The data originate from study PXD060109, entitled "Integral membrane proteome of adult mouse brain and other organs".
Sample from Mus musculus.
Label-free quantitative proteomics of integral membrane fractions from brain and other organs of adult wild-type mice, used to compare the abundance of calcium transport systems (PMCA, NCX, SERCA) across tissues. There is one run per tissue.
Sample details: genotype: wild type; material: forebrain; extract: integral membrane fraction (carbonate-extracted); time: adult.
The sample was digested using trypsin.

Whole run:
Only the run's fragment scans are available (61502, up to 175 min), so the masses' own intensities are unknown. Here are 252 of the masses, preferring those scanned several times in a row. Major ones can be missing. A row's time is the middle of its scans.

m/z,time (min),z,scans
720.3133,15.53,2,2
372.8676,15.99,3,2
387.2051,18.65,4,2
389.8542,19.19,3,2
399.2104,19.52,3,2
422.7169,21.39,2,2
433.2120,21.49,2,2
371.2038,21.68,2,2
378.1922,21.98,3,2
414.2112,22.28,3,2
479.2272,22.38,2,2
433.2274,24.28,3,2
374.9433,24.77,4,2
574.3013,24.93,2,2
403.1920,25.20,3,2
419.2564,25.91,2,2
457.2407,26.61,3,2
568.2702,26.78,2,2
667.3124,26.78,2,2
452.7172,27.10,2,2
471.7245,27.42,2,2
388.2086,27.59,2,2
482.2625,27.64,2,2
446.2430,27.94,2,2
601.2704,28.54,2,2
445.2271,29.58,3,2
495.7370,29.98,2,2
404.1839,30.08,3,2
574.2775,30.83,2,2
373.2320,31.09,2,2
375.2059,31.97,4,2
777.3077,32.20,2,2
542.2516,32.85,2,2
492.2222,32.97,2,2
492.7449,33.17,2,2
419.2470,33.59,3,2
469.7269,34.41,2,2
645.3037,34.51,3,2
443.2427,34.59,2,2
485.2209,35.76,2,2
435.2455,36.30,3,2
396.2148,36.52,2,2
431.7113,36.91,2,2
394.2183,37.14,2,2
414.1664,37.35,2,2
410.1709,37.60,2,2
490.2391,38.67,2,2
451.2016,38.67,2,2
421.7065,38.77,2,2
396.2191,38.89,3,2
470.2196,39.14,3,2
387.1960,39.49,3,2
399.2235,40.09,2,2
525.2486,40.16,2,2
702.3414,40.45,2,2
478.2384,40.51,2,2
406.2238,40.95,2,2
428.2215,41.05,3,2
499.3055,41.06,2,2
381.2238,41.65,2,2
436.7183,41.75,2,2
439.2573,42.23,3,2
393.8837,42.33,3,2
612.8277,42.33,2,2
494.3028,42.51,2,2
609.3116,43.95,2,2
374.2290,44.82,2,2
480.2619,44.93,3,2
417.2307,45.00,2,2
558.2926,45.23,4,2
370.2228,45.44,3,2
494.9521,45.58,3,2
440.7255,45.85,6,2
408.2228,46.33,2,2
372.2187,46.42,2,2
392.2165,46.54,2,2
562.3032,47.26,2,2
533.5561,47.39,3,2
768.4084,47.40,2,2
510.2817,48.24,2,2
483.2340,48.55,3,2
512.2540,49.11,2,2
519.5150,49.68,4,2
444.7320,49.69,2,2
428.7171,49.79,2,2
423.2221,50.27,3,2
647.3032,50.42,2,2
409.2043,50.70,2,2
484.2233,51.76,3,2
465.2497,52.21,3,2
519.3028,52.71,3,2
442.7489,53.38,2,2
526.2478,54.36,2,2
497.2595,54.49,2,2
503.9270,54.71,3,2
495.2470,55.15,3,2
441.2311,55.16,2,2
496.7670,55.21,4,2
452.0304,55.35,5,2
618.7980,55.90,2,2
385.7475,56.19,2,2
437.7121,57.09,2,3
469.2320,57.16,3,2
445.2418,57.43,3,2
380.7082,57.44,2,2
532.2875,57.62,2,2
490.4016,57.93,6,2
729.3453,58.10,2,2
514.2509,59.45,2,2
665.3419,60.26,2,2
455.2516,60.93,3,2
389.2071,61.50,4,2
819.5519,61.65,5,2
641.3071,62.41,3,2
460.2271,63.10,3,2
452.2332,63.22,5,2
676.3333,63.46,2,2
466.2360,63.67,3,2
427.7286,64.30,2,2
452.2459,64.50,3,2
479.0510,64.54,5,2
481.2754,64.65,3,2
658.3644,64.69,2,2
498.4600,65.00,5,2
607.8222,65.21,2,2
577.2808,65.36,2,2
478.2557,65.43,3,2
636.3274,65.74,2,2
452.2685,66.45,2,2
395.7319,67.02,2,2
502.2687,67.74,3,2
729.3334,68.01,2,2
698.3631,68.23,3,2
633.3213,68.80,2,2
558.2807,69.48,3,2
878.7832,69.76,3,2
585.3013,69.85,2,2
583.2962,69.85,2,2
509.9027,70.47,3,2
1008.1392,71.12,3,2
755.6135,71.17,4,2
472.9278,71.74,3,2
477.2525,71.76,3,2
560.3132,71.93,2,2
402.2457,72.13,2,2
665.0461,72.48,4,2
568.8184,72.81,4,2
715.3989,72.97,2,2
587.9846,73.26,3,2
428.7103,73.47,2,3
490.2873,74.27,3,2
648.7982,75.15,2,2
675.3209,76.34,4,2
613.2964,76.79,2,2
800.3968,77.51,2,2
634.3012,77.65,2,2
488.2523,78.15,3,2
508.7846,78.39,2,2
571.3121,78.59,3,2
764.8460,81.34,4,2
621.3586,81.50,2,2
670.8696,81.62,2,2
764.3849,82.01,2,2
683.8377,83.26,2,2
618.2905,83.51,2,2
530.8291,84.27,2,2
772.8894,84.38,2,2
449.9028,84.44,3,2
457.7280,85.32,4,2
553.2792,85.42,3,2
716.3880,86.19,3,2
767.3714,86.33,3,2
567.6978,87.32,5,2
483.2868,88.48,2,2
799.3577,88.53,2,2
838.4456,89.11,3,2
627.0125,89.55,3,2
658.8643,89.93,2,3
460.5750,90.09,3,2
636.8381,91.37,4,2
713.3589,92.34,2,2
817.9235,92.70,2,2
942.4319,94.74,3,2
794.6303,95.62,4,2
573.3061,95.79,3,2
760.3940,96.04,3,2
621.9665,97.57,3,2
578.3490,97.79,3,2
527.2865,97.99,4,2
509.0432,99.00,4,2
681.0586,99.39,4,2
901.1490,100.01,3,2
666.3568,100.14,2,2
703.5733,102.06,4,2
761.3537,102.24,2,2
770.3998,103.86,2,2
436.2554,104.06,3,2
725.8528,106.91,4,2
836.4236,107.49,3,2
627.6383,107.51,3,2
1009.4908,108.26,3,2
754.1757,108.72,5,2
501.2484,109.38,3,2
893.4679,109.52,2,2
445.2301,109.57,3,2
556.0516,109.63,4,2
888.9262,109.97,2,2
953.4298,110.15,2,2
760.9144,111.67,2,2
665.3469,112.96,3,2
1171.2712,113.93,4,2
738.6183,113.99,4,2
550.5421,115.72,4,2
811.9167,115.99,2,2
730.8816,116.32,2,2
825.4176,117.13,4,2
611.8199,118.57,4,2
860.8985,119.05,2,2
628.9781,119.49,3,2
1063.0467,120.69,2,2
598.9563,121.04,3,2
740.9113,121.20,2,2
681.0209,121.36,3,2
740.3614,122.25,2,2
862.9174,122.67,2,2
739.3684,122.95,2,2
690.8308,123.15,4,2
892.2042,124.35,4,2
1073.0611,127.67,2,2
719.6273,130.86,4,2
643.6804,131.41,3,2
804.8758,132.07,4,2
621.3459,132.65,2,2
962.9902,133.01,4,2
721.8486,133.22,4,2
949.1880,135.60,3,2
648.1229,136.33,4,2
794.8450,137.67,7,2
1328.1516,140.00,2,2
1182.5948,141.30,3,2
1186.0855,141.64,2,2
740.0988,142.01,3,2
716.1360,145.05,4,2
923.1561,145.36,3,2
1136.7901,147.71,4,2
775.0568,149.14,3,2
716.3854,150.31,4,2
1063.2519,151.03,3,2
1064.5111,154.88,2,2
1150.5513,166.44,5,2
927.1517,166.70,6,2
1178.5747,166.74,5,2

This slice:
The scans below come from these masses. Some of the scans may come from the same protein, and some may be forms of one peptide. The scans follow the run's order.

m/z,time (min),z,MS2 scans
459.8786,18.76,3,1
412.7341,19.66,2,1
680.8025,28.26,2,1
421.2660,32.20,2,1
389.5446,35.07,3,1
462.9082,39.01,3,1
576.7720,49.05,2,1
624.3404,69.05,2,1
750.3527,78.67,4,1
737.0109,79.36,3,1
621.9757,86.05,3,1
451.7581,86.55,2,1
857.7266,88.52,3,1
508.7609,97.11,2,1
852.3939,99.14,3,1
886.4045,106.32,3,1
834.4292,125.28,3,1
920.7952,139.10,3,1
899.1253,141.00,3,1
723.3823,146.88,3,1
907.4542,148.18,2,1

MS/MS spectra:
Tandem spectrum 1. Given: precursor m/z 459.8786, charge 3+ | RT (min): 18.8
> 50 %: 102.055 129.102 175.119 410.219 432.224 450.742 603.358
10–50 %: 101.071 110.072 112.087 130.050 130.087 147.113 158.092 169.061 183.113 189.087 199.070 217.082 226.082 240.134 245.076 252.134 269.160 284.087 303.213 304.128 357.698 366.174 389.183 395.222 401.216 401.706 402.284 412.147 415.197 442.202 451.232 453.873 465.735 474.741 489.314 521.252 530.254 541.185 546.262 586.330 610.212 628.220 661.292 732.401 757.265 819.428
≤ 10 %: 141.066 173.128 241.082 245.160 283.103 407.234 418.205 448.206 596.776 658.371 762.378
Best match: QGDEESENSVKR 99%
Protein: Adenylate cyclase type 9 (Adcy9, P51830)
Peak annotations: 175.119 is y1; 303.213 is y2; 402.284 is y3; 489.314 is y4; 245.160 is y4 2+; 603.358 is y5; 732.401 is y6; 819.428 is y7; 410.219 is y7 2+; 474.741 is y8 2+; 596.776 is y10 2+; 586.330 is y5-NH3; 357.698 is y6-H2O 2+; 401.216 is y7-H2O 2+; 401.706 is y7-NH3 2+; 465.735 is y8-H2O 2+; 530.254 is y9-H2O 2+; 169.061 is b2-NH3; 283.103 is b3-H2O; 284.087 is b3-NH3; 412.147 is b4-H2O; 541.185 is b5-H2O; 628.220 is b6-H2O; 757.265 is b7-H2O; 101.071 is a1; 158.092 is a2; 453.873 is precursor-H2O 3+; 189.087 is ES-CO internal; 199.070 is ES-H2O internal; 217.082 is ES internal; 245.076 is DE internal; 102.055 is E immonium; 112.087 is R-NH3 immonium

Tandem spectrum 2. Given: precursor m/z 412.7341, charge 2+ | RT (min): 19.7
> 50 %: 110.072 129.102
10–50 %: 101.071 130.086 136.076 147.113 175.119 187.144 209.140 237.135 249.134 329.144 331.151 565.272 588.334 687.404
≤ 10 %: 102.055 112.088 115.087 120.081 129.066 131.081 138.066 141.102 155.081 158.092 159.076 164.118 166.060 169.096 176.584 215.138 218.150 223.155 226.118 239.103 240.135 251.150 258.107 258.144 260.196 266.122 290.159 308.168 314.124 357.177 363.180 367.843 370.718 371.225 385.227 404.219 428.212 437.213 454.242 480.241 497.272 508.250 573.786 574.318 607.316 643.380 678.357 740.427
Best match: HVAEQLK 99%
Protein: Adenylate cyclase type 9 (Adcy9, P51830)
Peak annotations: 147.113 is y1; 260.196 is y2; 588.334 is y5; 687.404 is y6; 237.135 is b2; 308.168 is b3; 437.213 is b4; 565.272 is b5; 678.357 is b6; 129.102 is y1-H2O; 130.086 is y1-NH3; 371.225 is y3-NH3; 290.159 is b3-H2O; 209.140 is a2; 404.219 is precursor-NH3 2+; 258.107 is EQ internal; 329.144 is AEQ internal; 428.212 is VAEQ internal; 101.071 is Q immonium; 102.055 is E immonium; 110.072 is H immonium

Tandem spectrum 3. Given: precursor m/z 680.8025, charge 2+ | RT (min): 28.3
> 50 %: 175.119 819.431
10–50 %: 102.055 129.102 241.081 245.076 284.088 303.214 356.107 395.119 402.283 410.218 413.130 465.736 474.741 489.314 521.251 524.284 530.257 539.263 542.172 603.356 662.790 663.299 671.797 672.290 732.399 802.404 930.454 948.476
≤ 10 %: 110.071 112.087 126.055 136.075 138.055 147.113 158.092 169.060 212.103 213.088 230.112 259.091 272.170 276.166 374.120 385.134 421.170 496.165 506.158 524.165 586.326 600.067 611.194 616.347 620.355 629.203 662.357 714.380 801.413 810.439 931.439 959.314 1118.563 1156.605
Against scan 1, this peptide measures about 17.02 Da lighter. The peaks in common include that scan's y2, y3, y4, y5, y6, y7, y7 2+ and y8 2+.
Best match: (-17.03)-QGDEESENSVKR 99%
Protein: Adenylate cyclase type 9 (Adcy9, P51830)
Peak annotations: 175.119 is y1; 303.214 is y2; 402.283 is y3; 489.314 is y4; 603.356 is y5; 732.399 is y6; 819.431 is y7; 410.218 is y7 2+; 948.476 is y8; 474.741 is y8 2+; 539.263 is y9 2+; 169.060 is b2; 284.088 is b3; 413.130 is b4; 542.172 is b5; 629.203 is b6; 959.314 is b9; 158.092 is y1-NH3; 586.326 is y5-NH3; 801.413 is y7-H2O; 802.404 is y7-NH3; 931.439 is y8-NH3; 465.736 is y8-H2O 2+; 530.257 is y9-H2O 2+; 395.119 is b4-H2O; 524.165 is b5-H2O; 611.194 is b6-H2O; 385.134 is a4; 671.797 is precursor-H2O 2+; 672.290 is precursor-NH3 2+; 241.081 is EE-H2O internal; 245.076 is DE internal; 259.091 is EE internal; 356.107 is DEE-H2O internal; 374.120 is DEE internal; 102.055 is E immonium; 112.087 is R-NH3 immonium

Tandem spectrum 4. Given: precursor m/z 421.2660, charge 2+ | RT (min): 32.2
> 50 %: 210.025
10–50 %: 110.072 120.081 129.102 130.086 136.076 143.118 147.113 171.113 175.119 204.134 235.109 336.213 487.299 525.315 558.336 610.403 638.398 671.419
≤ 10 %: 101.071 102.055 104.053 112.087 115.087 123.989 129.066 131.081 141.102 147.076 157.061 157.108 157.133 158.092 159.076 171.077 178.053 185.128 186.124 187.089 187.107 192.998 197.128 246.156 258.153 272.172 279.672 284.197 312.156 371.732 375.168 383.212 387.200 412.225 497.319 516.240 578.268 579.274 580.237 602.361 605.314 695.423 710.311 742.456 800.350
Best match: RPASLIGK 95%
Protein: Adenylate cyclase type 9 (Adcy9, P51830)
Peak annotations: 147.113 is y1; 204.134 is y2; 525.315 is b5; 638.398 is b6; 695.423 is b7; 129.102 is y1-H2O; 130.086 is y1-NH3; 186.124 is y2-H2O; 187.107 is y2-NH3; 497.319 is a5; 610.403 is a6; 112.087 is R-NH3 immonium

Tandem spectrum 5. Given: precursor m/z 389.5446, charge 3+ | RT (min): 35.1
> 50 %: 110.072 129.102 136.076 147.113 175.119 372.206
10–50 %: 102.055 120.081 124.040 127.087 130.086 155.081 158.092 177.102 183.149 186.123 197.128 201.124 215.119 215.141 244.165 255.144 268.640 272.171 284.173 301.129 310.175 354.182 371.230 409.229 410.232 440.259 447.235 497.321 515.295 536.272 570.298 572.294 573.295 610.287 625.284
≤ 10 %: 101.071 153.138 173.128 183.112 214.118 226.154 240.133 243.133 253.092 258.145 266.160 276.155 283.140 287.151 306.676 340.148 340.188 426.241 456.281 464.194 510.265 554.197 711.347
Best match: KVEVTYYHK 98%
Protein: Voltage-gated inwardly rectifying potassium channel KCNH7 (Kcnh7, Q9ER47)
Peak annotations: 147.113 is y1; 284.173 is y2; 447.235 is y3; 711.347 is y5; 456.281 is b4; 129.102 is y1-H2O; 130.086 is y1-NH3; 266.160 is y2-H2O; 340.188 is b3-NH3; 464.194 is YYH internal; 102.055 is E immonium; 110.072 is H immonium; 136.076 is Y immonium

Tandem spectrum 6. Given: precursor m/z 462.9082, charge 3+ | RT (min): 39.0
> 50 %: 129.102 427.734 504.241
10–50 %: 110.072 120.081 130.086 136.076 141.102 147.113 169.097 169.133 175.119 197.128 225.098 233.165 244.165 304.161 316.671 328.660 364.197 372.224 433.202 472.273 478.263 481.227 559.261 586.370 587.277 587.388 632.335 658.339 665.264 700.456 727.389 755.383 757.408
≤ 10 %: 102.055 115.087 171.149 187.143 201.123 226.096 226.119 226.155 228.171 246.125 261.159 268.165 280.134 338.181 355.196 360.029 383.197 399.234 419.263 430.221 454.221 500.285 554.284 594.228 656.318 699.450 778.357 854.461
Best match: SWREPVKAEER 99%
Protein: Adenylate cyclase type 9 (Adcy9, P51830)
Peak annotations: 175.119 is y1; 304.161 is y2; 433.202 is y3; 504.241 is y4; 632.335 is y5; 316.671 is y5 2+; 430.221 is b3; 559.261 is b4; 280.134 is b4 2+; 656.318 is b5; 328.660 is b5 2+; 755.383 is b6; 246.125 is a2; 727.389 is a6; 102.055 is E immonium
Likely also present: APVADVEPK, 2+, precursor 463.25. Ions: 147.113 is y1; 169.097 is b2; 244.165 is y2; 268.165 is b3; 472.273 is y4; 658.339 is y6; 757.408 is y7; 854.461 is y8

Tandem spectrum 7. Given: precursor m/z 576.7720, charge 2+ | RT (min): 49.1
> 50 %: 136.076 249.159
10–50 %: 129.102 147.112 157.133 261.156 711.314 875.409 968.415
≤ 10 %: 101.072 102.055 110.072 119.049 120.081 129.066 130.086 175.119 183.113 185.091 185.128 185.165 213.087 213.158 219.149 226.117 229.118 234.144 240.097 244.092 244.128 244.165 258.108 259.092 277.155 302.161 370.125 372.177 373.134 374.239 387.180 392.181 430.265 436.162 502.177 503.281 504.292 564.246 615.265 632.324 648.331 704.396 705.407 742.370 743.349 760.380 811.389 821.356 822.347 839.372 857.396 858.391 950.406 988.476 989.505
Best match: AIEQFC(+57.02)QEK 99%
Protein: Adenylate cyclase type 9 (Adcy9, P51830)
Peak annotations: 147.112 is y1; 564.246 is y4; 711.314 is y5; 839.372 is y6; 968.415 is y7; 185.128 is b2; 129.102 is y1-H2O; 130.086 is y1-NH3; 821.356 is y6-H2O; 822.347 is y6-NH3; 950.406 is y7-H2O; 157.133 is a2; 436.162 is QFC(+57.02) internal; 101.072 is Q immonium; 102.055 is E immonium; 120.081 is F immonium

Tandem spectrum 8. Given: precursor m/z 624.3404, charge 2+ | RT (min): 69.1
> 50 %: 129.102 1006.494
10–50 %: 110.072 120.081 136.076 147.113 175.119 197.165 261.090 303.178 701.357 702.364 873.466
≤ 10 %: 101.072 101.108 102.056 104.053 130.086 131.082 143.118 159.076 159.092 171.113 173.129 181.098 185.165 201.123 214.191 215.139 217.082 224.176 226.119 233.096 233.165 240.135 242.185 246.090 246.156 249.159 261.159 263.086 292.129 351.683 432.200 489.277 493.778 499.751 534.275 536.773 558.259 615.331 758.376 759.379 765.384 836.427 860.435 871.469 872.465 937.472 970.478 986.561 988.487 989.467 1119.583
Best match: KLFEQEVAQR 90%
Protein: Histone-lysine N-methyltransferase SETD2 (Setd2, E9Q5F9)
Peak annotations: 175.119 is y1; 303.178 is y2; 1006.494 is y8; 1119.583 is y9; 242.185 is b2; 988.487 is y8-H2O; 989.467 is y8-NH3; 224.176 is b2-H2O; 758.376 is b6-NH3; 101.108 is a1; 214.191 is a2; 615.331 is precursor-H2O 2+; 101.072 is Q immonium; 102.056 is E immonium; 120.081 is F immonium

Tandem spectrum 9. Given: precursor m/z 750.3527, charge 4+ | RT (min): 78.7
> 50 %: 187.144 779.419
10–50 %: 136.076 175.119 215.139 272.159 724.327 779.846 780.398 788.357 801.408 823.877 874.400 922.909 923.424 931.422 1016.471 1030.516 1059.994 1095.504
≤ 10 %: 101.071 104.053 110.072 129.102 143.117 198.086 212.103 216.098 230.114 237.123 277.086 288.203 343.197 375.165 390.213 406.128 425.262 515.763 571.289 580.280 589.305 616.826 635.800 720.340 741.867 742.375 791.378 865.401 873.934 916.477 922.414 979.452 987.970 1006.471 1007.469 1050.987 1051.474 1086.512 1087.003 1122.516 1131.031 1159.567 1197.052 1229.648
Best match: TIGATYMAASGLNTAQC(+57.02)QEGGHPQEHLR 99%
Protein: Adenylate cyclase type 9 (Adcy9, P51830)
Peak annotations: 175.119 is y1; 288.203 is y2; 425.262 is y3; 779.419 is y6; 390.213 is y6 2+; 916.477 is y7; 1030.516 is y9; 515.763 is y9 2+; 1159.567 is y10; 580.280 is y10 2+; 724.327 is y12 2+; 788.357 is y13 2+; 823.877 is y14 2+; 874.400 is y15 2+; 931.422 is y16 2+; 987.970 is y17 2+; 1016.471 is y18 2+; 1059.994 is y19 2+; 1095.504 is y20 2+; 1131.031 is y21 2+; 215.139 is b2; 272.159 is b3; 343.197 is b4; 635.800 is y11-NH3 2+; 779.846 is y13-NH3 2+; 865.401 is y15-H2O 2+; 922.414 is y16-H2O 2+; 922.909 is y16-NH3 2+; 979.452 is y17-NH3 2+; 1007.469 is y18-H2O 2+; 1050.987 is y19-H2O 2+; 1051.474 is y19-NH3 2+; 1086.512 is y20-H2O 2+; 1087.003 is y20-NH3 2+; 1122.516 is y21-NH3 2+; 589.305 is b6-H2O; 720.340 is b7-H2O; 791.378 is b8-H2O; 1006.471 is b11-H2O; 187.144 is a2; 198.086 is NT-H2O internal; 212.103 is GAT-H2O internal; 216.098 is NT internal; 230.114 is GAT internal; 101.071 is Q immonium; 104.053 is M immonium; 110.072 is H immonium; 136.076 is Y immonium

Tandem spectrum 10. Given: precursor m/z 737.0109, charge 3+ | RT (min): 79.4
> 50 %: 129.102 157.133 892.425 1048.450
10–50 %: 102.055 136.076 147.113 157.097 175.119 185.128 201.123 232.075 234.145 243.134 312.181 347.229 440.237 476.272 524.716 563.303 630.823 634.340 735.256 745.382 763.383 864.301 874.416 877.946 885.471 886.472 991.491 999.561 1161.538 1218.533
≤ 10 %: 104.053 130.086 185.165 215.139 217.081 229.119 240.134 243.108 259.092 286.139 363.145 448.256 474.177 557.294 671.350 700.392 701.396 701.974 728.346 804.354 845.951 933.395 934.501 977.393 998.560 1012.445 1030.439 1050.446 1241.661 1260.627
Best match: AIEKDSC(+57.02)EDIGVEEASELSK 99%
Protein: Adenylate cyclase type 9 (Adcy9, P51830)
Peak annotations: 147.113 is y1; 234.145 is y2; 347.229 is y3; 476.272 is y4; 563.303 is y5; 634.340 is y6; 763.383 is y7; 892.425 is y8; 991.491 is y9; 185.128 is b2; 557.294 is b5; 804.354 is b7; 933.395 is b8; 524.716 is b9 2+; 1218.533 is b11; 129.102 is y1-H2O; 130.086 is y1-NH3; 874.416 is y8-H2O; 157.133 is a2; 157.097 is GV internal; 201.123 is LS internal; 215.139 is IE-CO internal; 217.081 is SE internal; 229.119 is DI internal; 243.134 is IE internal; 259.092 is EE internal; 286.139 is DIG internal; 102.055 is E immonium
Likely also present: AC(+57.02)NQLGQFLQHR, 2+, precursor 736.36. Ions: 175.119 is y1; 232.075 is b2; 440.237 is y3; 474.177 is b4; 700.392 is y5; 885.471 is y7

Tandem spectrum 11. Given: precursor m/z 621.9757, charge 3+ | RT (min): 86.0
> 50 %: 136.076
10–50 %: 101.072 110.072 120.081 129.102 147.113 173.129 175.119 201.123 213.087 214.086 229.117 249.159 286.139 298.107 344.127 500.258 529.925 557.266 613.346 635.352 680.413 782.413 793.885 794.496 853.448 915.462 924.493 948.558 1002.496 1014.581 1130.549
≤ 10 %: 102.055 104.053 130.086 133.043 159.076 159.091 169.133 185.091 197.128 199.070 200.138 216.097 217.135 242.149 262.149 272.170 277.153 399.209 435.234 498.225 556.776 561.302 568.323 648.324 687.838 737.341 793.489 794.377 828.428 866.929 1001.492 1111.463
Best match: LYPDMLQSSSQLTHSR via the M+1 peak 99%
Protein: Voltage-gated inwardly rectifying potassium channel KCNH7 (Kcnh7, Q9ER47)
Peak annotations: 175.119 is y1; 262.149 is y2; 399.209 is y3; 500.258 is y4; 613.346 is y5; 828.428 is y7; 915.462 is y8; 1002.496 is y9; 1130.549 is y10; 687.838 is y12 2+; 793.885 is y14 2+; 277.153 is b2; 556.776 is y10-H2O 2+; 557.266 is y10-NH3 2+; 249.159 is a2; 344.127 is PDM internal; 101.072 is Q immonium; 104.053 is M immonium; 110.072 is H immonium; 136.076 is Y immonium

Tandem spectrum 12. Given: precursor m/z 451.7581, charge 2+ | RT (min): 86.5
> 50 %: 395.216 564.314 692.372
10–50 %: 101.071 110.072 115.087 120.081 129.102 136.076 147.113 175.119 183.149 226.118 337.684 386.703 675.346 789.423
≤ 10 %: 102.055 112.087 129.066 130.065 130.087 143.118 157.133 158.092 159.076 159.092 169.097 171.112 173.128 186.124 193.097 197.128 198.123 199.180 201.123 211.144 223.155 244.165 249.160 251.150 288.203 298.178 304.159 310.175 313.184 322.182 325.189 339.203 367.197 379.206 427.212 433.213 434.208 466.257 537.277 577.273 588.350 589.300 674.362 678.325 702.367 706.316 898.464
Best match: LPQLFER 98%
Protein: Adenylate cyclase type 9 (Adcy9, P51830)
Peak annotations: 175.119 is y1; 304.159 is y2; 564.314 is y4; 692.372 is y5; 789.423 is y6; 395.216 is y6 2+; 211.144 is b2; 339.203 is b3; 158.092 is y1-NH3; 674.362 is y5-H2O; 675.346 is y5-NH3; 337.684 is y5-H2O 2+; 386.703 is y6-NH3 2+; 183.149 is a2; 198.123 is PQ-CO internal; 226.118 is PQ internal; 101.071 is Q immonium; 102.055 is E immonium; 112.087 is R-NH3 immonium; 120.081 is F immonium
Likely also present: GRTFDEIASGFR, 3+, precursor 452.56. Ions: 379.206 is y3; 537.277 is y5; 577.273 is b5; 706.316 is b6

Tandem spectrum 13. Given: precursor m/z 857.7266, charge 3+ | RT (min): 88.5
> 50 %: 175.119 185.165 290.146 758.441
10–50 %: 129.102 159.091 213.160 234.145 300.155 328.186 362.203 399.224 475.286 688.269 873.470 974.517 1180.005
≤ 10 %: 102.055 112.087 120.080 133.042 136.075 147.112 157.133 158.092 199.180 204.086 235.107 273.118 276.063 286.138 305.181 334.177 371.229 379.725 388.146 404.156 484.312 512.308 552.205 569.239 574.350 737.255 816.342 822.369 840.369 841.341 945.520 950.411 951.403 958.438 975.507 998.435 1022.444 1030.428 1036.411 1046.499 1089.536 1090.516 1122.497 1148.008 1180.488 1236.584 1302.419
Best match: LVDAIC(+57.02)DKMSDSM(+15.99)DTDPSVLGASK 95%
Protein: Ras-related protein Rab-3B (Rab3b, Q9CZT8)
Peak annotations: 147.112 is y1; 234.145 is y2; 305.181 is y3; 362.203 is y4; 475.286 is y5; 574.350 is y6; 758.441 is y8; 379.725 is y8 2+; 873.470 is y9; 974.517 is y10; 1089.536 is y11; 1236.584 is y12; 950.411 is y18 2+; 1030.428 is y19 2+; 1122.497 is y21 2+; 1180.005 is y22 2+; 213.160 is b2; 328.186 is b3; 399.224 is b4; 512.308 is b5; 1046.499 is b9; 129.102 is y1-H2O; 998.435 is y19-CH4SO 2+; 1148.008 is y22-CH4SO 2+; 841.341 is b15-NH3 2+; 185.165 is a2; 371.229 is a4; 484.312 is a5; 276.063 is C(+57.02)D internal; 286.138 is VDA internal; 300.155 is DAI internal; 404.156 is C(+57.02)DK internal; 133.042 is C(cam) immonium

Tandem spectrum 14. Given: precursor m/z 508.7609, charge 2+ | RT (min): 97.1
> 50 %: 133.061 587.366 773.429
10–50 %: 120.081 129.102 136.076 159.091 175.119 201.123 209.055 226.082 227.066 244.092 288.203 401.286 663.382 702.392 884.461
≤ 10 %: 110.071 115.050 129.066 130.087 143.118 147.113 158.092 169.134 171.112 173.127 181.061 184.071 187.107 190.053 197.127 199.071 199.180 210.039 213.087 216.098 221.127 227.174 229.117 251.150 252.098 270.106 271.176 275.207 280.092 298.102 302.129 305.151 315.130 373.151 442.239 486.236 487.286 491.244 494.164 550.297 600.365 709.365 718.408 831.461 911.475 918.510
Best match: DQADWLLR 99%
Protein: Adenylate cyclase type 9 (Adcy9, P51830)
Peak annotations: 175.119 is y1; 288.203 is y2; 401.286 is y3; 587.366 is y4; 702.392 is y5; 773.429 is y6; 244.092 is b2; 315.130 is b3; 158.092 is y1-NH3; 271.176 is y2-NH3; 884.461 is y7-NH3; 442.239 is y7-H2O 2+; 226.082 is b2-H2O; 227.066 is b2-NH3; 298.102 is b3-NH3; 216.098 is a2; 199.180 is LL-CO internal; 227.174 is LL internal; 373.151 is ADW internal; 486.236 is ADWL internal; 159.091 is W immonium

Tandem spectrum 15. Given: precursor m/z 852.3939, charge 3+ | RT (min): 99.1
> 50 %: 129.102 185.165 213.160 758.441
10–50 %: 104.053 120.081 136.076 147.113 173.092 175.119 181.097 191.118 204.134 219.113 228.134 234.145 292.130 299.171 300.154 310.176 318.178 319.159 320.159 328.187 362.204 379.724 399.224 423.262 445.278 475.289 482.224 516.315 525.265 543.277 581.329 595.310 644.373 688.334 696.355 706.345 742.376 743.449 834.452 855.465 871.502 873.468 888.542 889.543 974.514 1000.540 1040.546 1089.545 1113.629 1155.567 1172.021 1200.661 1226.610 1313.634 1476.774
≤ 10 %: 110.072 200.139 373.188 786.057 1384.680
Against scan 13, the neutral mass is about 16.00 Da lighter. The peaks in common include that scan's y2, y4, y5, y8, y8 2+, y9, y10 and y11. Shifted by that mass, divided by the ion's charge: scan 13's y22 2+ to 1172.021.
Best match: LVDAIC(+57.02)DKMSDSMDTDPSVLGASK 90%
Protein: Ras-related protein Rab-3B (Rab3b, Q9CZT8)
Peak annotations: 147.113 is y1; 234.145 is y2; 362.204 is y4; 475.289 is y5; 758.441 is y8; 379.724 is y8 2+; 873.468 is y9; 974.514 is y10; 1089.545 is y11; 1172.021 is y22 2+; 213.160 is b2; 328.187 is b3; 399.224 is b4; 129.102 is y1-H2O; 173.092 is y4-NH3 2+; 855.465 is y9-H2O; 310.176 is b3-H2O; 185.165 is a2; 300.154 is DAI internal; 104.053 is M immonium

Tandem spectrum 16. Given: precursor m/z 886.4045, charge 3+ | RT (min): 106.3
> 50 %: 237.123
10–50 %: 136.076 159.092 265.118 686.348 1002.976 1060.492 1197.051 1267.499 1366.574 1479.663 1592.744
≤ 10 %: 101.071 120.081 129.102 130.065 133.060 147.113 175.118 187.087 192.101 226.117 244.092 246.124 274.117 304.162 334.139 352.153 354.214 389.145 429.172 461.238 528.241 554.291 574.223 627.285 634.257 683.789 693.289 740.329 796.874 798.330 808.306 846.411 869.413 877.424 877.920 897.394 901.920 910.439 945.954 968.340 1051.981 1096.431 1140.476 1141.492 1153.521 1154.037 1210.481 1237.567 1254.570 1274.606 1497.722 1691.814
Best match: TYSWDNAQVILVGNKC(+57.02)DMEEER 99%
Protein: Ras-related protein Rab-3B (Rab3b, Q9CZT8)
Peak annotations: 175.118 is y1; 304.162 is y2; 693.289 is y5; 808.306 is y6; 968.340 is y7; 1096.431 is y8; 1210.481 is y9; 1267.499 is y10; 634.257 is y10 2+; 1366.574 is y11; 683.789 is y11 2+; 1479.663 is y12; 740.329 is y12 2+; 1592.744 is y13; 796.874 is y13 2+; 1691.814 is y14; 846.411 is y14 2+; 910.439 is y15 2+; 945.954 is y16 2+; 1002.976 is y17 2+; 1060.492 is y18 2+; 1153.521 is y19 2+; 1197.051 is y20 2+; 265.118 is b2; 352.153 is b3; 901.920 is y15-NH3 2+; 1051.981 is y18-NH3 2+; 334.139 is b3-H2O; 1274.606 is b11-NH3; 237.123 is a2; 246.124 is SW-CO internal; 274.117 is SW internal; 389.145 is SWD internal; 429.172 is DNAQ internal; 101.071 is Q immonium; 136.076 is Y immonium; 159.092 is W immonium

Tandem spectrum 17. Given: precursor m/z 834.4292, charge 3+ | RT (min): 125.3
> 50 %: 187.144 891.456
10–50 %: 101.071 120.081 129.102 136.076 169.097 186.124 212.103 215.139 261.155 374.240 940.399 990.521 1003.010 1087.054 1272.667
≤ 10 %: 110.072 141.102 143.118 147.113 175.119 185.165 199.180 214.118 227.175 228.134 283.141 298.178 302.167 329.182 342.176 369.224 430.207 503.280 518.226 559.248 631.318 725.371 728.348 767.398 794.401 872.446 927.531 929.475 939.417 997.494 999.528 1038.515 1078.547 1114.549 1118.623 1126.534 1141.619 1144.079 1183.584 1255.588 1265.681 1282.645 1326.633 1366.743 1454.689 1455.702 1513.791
Best match: TLNPAFNETFTFKVPYQELGGK 99%
Protein: Synaptotagmin (syt II, Q9JM89)
Peak annotations: 147.113 is y1; 261.155 is y3; 374.240 is y4; 503.280 is y5; 794.401 is y7; 891.456 is y8; 990.521 is y9; 1118.623 is y10; 1265.681 is y11; 1366.743 is y12; 1513.791 is y13; 872.446 is y15 2+; 929.475 is y16 2+; 1003.010 is y17 2+; 1038.515 is y18 2+; 1087.054 is y19 2+; 1144.079 is y20 2+; 215.139 is b2; 329.182 is b3; 129.102 is y1-H2O; 186.124 is y2-H2O; 1078.547 is y19-NH3 2+; 187.144 is a2; 141.102 is PA-CO internal; 169.097 is PA internal; 212.103 is NP internal; 228.134 is LN internal; 283.141 is NPA internal; 430.207 is NPAF internal; 518.226 is PYQE internal; 559.248 is PAFNE internal; 101.071 is Q immonium; 120.081 is F immonium; 136.076 is Y immonium

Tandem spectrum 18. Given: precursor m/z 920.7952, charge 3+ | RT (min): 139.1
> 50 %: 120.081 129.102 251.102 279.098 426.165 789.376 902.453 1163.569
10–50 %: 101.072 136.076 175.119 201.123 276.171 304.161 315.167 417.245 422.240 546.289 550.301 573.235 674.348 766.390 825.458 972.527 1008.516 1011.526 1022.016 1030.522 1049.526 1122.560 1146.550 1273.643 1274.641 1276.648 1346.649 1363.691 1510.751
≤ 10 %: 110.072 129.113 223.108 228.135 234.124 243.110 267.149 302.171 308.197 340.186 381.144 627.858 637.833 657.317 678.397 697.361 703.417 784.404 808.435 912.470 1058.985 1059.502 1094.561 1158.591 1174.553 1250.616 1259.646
Best match: DYFFKPPINQFSLNFLDQELER 99%
Protein: Adenylate cyclase type 9 (Adcy9, P51830)
Peak annotations: 175.119 is y1; 304.161 is y2; 417.245 is y3; 546.289 is y4; 674.348 is y5; 789.376 is y6; 902.453 is y7; 1049.526 is y8; 1163.569 is y9; 1276.648 is y10; 1363.691 is y11; 1510.751 is y12; 1030.522 is y17 2+; 1094.561 is y18 2+; 279.098 is b2; 426.165 is b3; 573.235 is b4; 1008.516 is b8; 1122.560 is b9; 1250.616 is b10; 657.317 is y5-NH3; 1146.550 is y9-NH3; 1346.649 is y11-NH3; 1022.016 is y17-NH3 2+; 251.102 is a2; 201.123 is SL internal; 228.135 is IN internal; 243.110 is NQ internal; 276.171 is FK internal; 308.197 is PPI internal; 315.167 is SLN internal; 422.240 is PPIN internal; 550.301 is PPINQ internal; 697.361 is PPINQF internal; 101.072 is Q immonium; 120.081 is F immonium; 129.113 is R immonium; 136.076 is Y immonium

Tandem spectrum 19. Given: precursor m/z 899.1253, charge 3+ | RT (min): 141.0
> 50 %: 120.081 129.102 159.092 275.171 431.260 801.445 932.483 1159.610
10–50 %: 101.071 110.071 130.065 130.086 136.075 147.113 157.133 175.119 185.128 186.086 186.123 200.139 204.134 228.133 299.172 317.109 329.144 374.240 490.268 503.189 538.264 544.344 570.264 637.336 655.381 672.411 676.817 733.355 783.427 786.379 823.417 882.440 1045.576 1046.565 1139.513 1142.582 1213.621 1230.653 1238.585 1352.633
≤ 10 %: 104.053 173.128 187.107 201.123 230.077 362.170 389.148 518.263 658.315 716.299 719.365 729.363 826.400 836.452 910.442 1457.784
Best match: FKFDVWSNDVNLANLMEQLGVAGK 99%
Protein: Adenylate cyclase type 9 (Adcy9, P51830)
Peak annotations: 147.113 is y1; 204.134 is y2; 275.171 is y3; 374.240 is y4; 431.260 is y5; 544.344 is y6; 672.411 is y7; 801.445 is y8; 932.483 is y9; 1045.576 is y10; 1159.610 is y11; 1230.653 is y12; 1457.784 is y14; 836.452 is y16 2+; 538.264 is b4; 637.336 is b5; 823.417 is b6; 910.442 is b7; 1139.513 is b9; 570.264 is b9 2+; 1238.585 is b10; 1352.633 is b11; 676.817 is b11 2+; 733.355 is b12 2+; 882.440 is b15 2+; 129.102 is y1-H2O; 130.086 is y1-NH3; 186.123 is y2-H2O; 187.107 is y2-NH3; 655.381 is y7-NH3; 783.427 is y8-H2O; 1142.582 is y11-NH3; 1213.621 is y12-NH3; 157.133 is LA-CO internal; 185.128 is LA internal; 186.086 is AN internal; 200.139 is NL-CO internal; 228.133 is NL internal; 230.077 is ND internal; 299.172 is NLA internal; 317.109 is SND internal; 329.144 is NDV internal; 362.170 is FDV internal; 389.148 is MEQ internal; 490.268 is KFDV internal; 503.189 is WSND internal; 101.071 is Q immonium; 104.053 is M immonium; 120.081 is F immonium; 159.092 is W immonium

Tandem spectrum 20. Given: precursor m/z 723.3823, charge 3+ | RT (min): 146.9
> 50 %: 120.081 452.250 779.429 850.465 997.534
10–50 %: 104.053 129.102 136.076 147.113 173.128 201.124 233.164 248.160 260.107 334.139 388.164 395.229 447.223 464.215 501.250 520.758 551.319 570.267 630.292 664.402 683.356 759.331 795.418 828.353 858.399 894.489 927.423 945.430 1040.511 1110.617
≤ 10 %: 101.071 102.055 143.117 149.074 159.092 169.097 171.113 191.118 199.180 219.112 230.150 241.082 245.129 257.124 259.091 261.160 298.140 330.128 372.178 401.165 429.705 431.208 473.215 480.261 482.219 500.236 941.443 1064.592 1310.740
Best match: MQQIEEVSILFADIVGFTK 99%
Protein: Adenylate cyclase type 9 (Adcy9, P51830)
Peak annotations: 147.113 is y1; 248.160 is y2; 395.229 is y3; 452.250 is y4; 551.319 is y5; 664.402 is y6; 779.429 is y7; 850.465 is y8; 997.534 is y9; 1110.617 is y10; 1310.740 is y12; 260.107 is b2; 388.164 is b3; 501.250 is b4; 630.292 is b5; 759.331 is b6; 858.399 is b7; 945.430 is b8; 129.102 is y1-H2O; 230.150 is y2-H2O; 927.423 is b8-H2O; 1040.511 is b9-H2O; 173.128 is SI-CO internal; 191.118 is FA-CO internal; 201.124 is SI internal; 219.112 is FA internal; 233.164 is LF-CO internal; 241.082 is EE-H2O internal; 257.124 is QQ internal; 259.091 is EE internal; 261.160 is LF internal; 334.139 is FAD internal; 372.178 is IEE internal; 447.223 is LFAD internal; 500.236 is QIEE internal; 101.071 is Q immonium; 102.055 is E immonium; 104.053 is M immonium; 120.081 is F immonium

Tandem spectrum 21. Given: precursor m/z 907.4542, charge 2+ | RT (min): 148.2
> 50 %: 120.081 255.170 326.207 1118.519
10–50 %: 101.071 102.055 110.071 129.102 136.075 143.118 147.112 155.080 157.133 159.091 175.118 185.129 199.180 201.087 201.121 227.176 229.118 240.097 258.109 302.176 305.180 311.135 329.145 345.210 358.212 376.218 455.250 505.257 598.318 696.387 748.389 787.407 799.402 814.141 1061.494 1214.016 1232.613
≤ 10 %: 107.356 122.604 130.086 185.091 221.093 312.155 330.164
Best match: (+27.99)-LLAEQLGFDFFEASAK 90%
Protein: Ras-related protein Rab-3B (Rab3b, Q9CZT8)
Peak annotations: 147.112 is y1; 305.180 is y3; 376.218 is y4; 505.257 is y5; 799.402 is y7; 1061.494 is y9; 1118.519 is y10; 255.170 is b2; 326.207 is b3; 455.250 is b4; 696.387 is b6; 129.102 is y1-H2O; 130.086 is y1-NH3; 201.121 is y2-NH3; 358.212 is y4-H2O; 227.176 is a2; 157.133 is LA-CO internal; 185.129 is LA internal; 201.087 is AE internal; 240.097 is EQ-H2O internal; 258.109 is EQ internal; 311.135 is AEQ-H2O internal; 329.145 is AEQ internal; 101.071 is Q immonium; 102.055 is E immonium; 120.081 is F immonium

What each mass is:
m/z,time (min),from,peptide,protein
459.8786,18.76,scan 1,QGDEESENSVKR,Adcy9
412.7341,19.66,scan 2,HVAEQLK,Adcy9
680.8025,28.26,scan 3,(-17.03)-QGDEESENSVKR,Adcy9
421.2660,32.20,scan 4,RPASLIGK,Adcy9
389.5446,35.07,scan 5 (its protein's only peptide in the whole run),KVEVTYYHK,Kcnh7 (rests on one peptide)
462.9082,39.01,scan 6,SWREPVKAEER,Adcy9
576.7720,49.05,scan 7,AIEQFC(+57.02)QEK,Adcy9
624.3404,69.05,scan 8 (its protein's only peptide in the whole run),KLFEQEVAQR,Setd2 (rests on one peptide)
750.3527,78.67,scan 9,TIGATYMAASGLNTAQC(+57.02)QEGGHPQEHLR,Adcy9
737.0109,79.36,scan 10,AIEKDSC(+57.02)EDIGVEEASELSK,Adcy9
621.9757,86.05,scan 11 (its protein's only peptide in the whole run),LYPDMLQSSSQLTHSR via the M+1 peak,Kcnh7 (rests on one peptide)
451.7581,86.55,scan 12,LPQLFER,Adcy9
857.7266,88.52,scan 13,LVDAIC(+57.02)DKMSDSM(+15.99)DTDPSVLGASK,Rab3b
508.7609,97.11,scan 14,DQADWLLR,Adcy9
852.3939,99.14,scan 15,LVDAIC(+57.02)DKMSDSMDTDPSVLGASK,Rab3b
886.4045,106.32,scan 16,TYSWDNAQVILVGNKC(+57.02)DMEEER,Rab3b
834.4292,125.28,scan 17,TLNPAFNETFTFKVPYQELGGK,syt II
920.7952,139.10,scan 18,DYFFKPPINQFSLNFLDQELER,Adcy9
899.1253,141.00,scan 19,FKFDVWSNDVNLANLMEQLGVAGK,Adcy9
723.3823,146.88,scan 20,MQQIEEVSILFADIVGFTK,Adcy9
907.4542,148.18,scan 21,(+27.99)-LLAEQLGFDFFEASAK,Rab3b

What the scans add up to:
- Scans 1, 2, 3, 4, 6, 7, 9, 10, 12, 14, 18, 19 and 20: 12 peptides of Adenylate cyclase type 9 (Adcy9, P51830). These scans cover residues 79-85, 349-360, 387-405, 472-480, 505-528, 740-761, 973-980, 1026-1033, 1039-1045, 1109-1136, 1311-1321 and 1327-1346 of its 1353 residues.
- Scans 5 and 11: 2 peptides of Voltage-gated inwardly rectifying potassium channel KCNH7 (Kcnh7, Q9ER47). These scans cover residues 93-101 and 247-262 of its 1195 residues.
- Scans 13, 15, 16 and 21: 3 peptides of Ras-related protein Rab-3B (Rab3b, Q9CZT8). These scans cover residues 122-143, 152-167 and 179-202 of its 219 residues.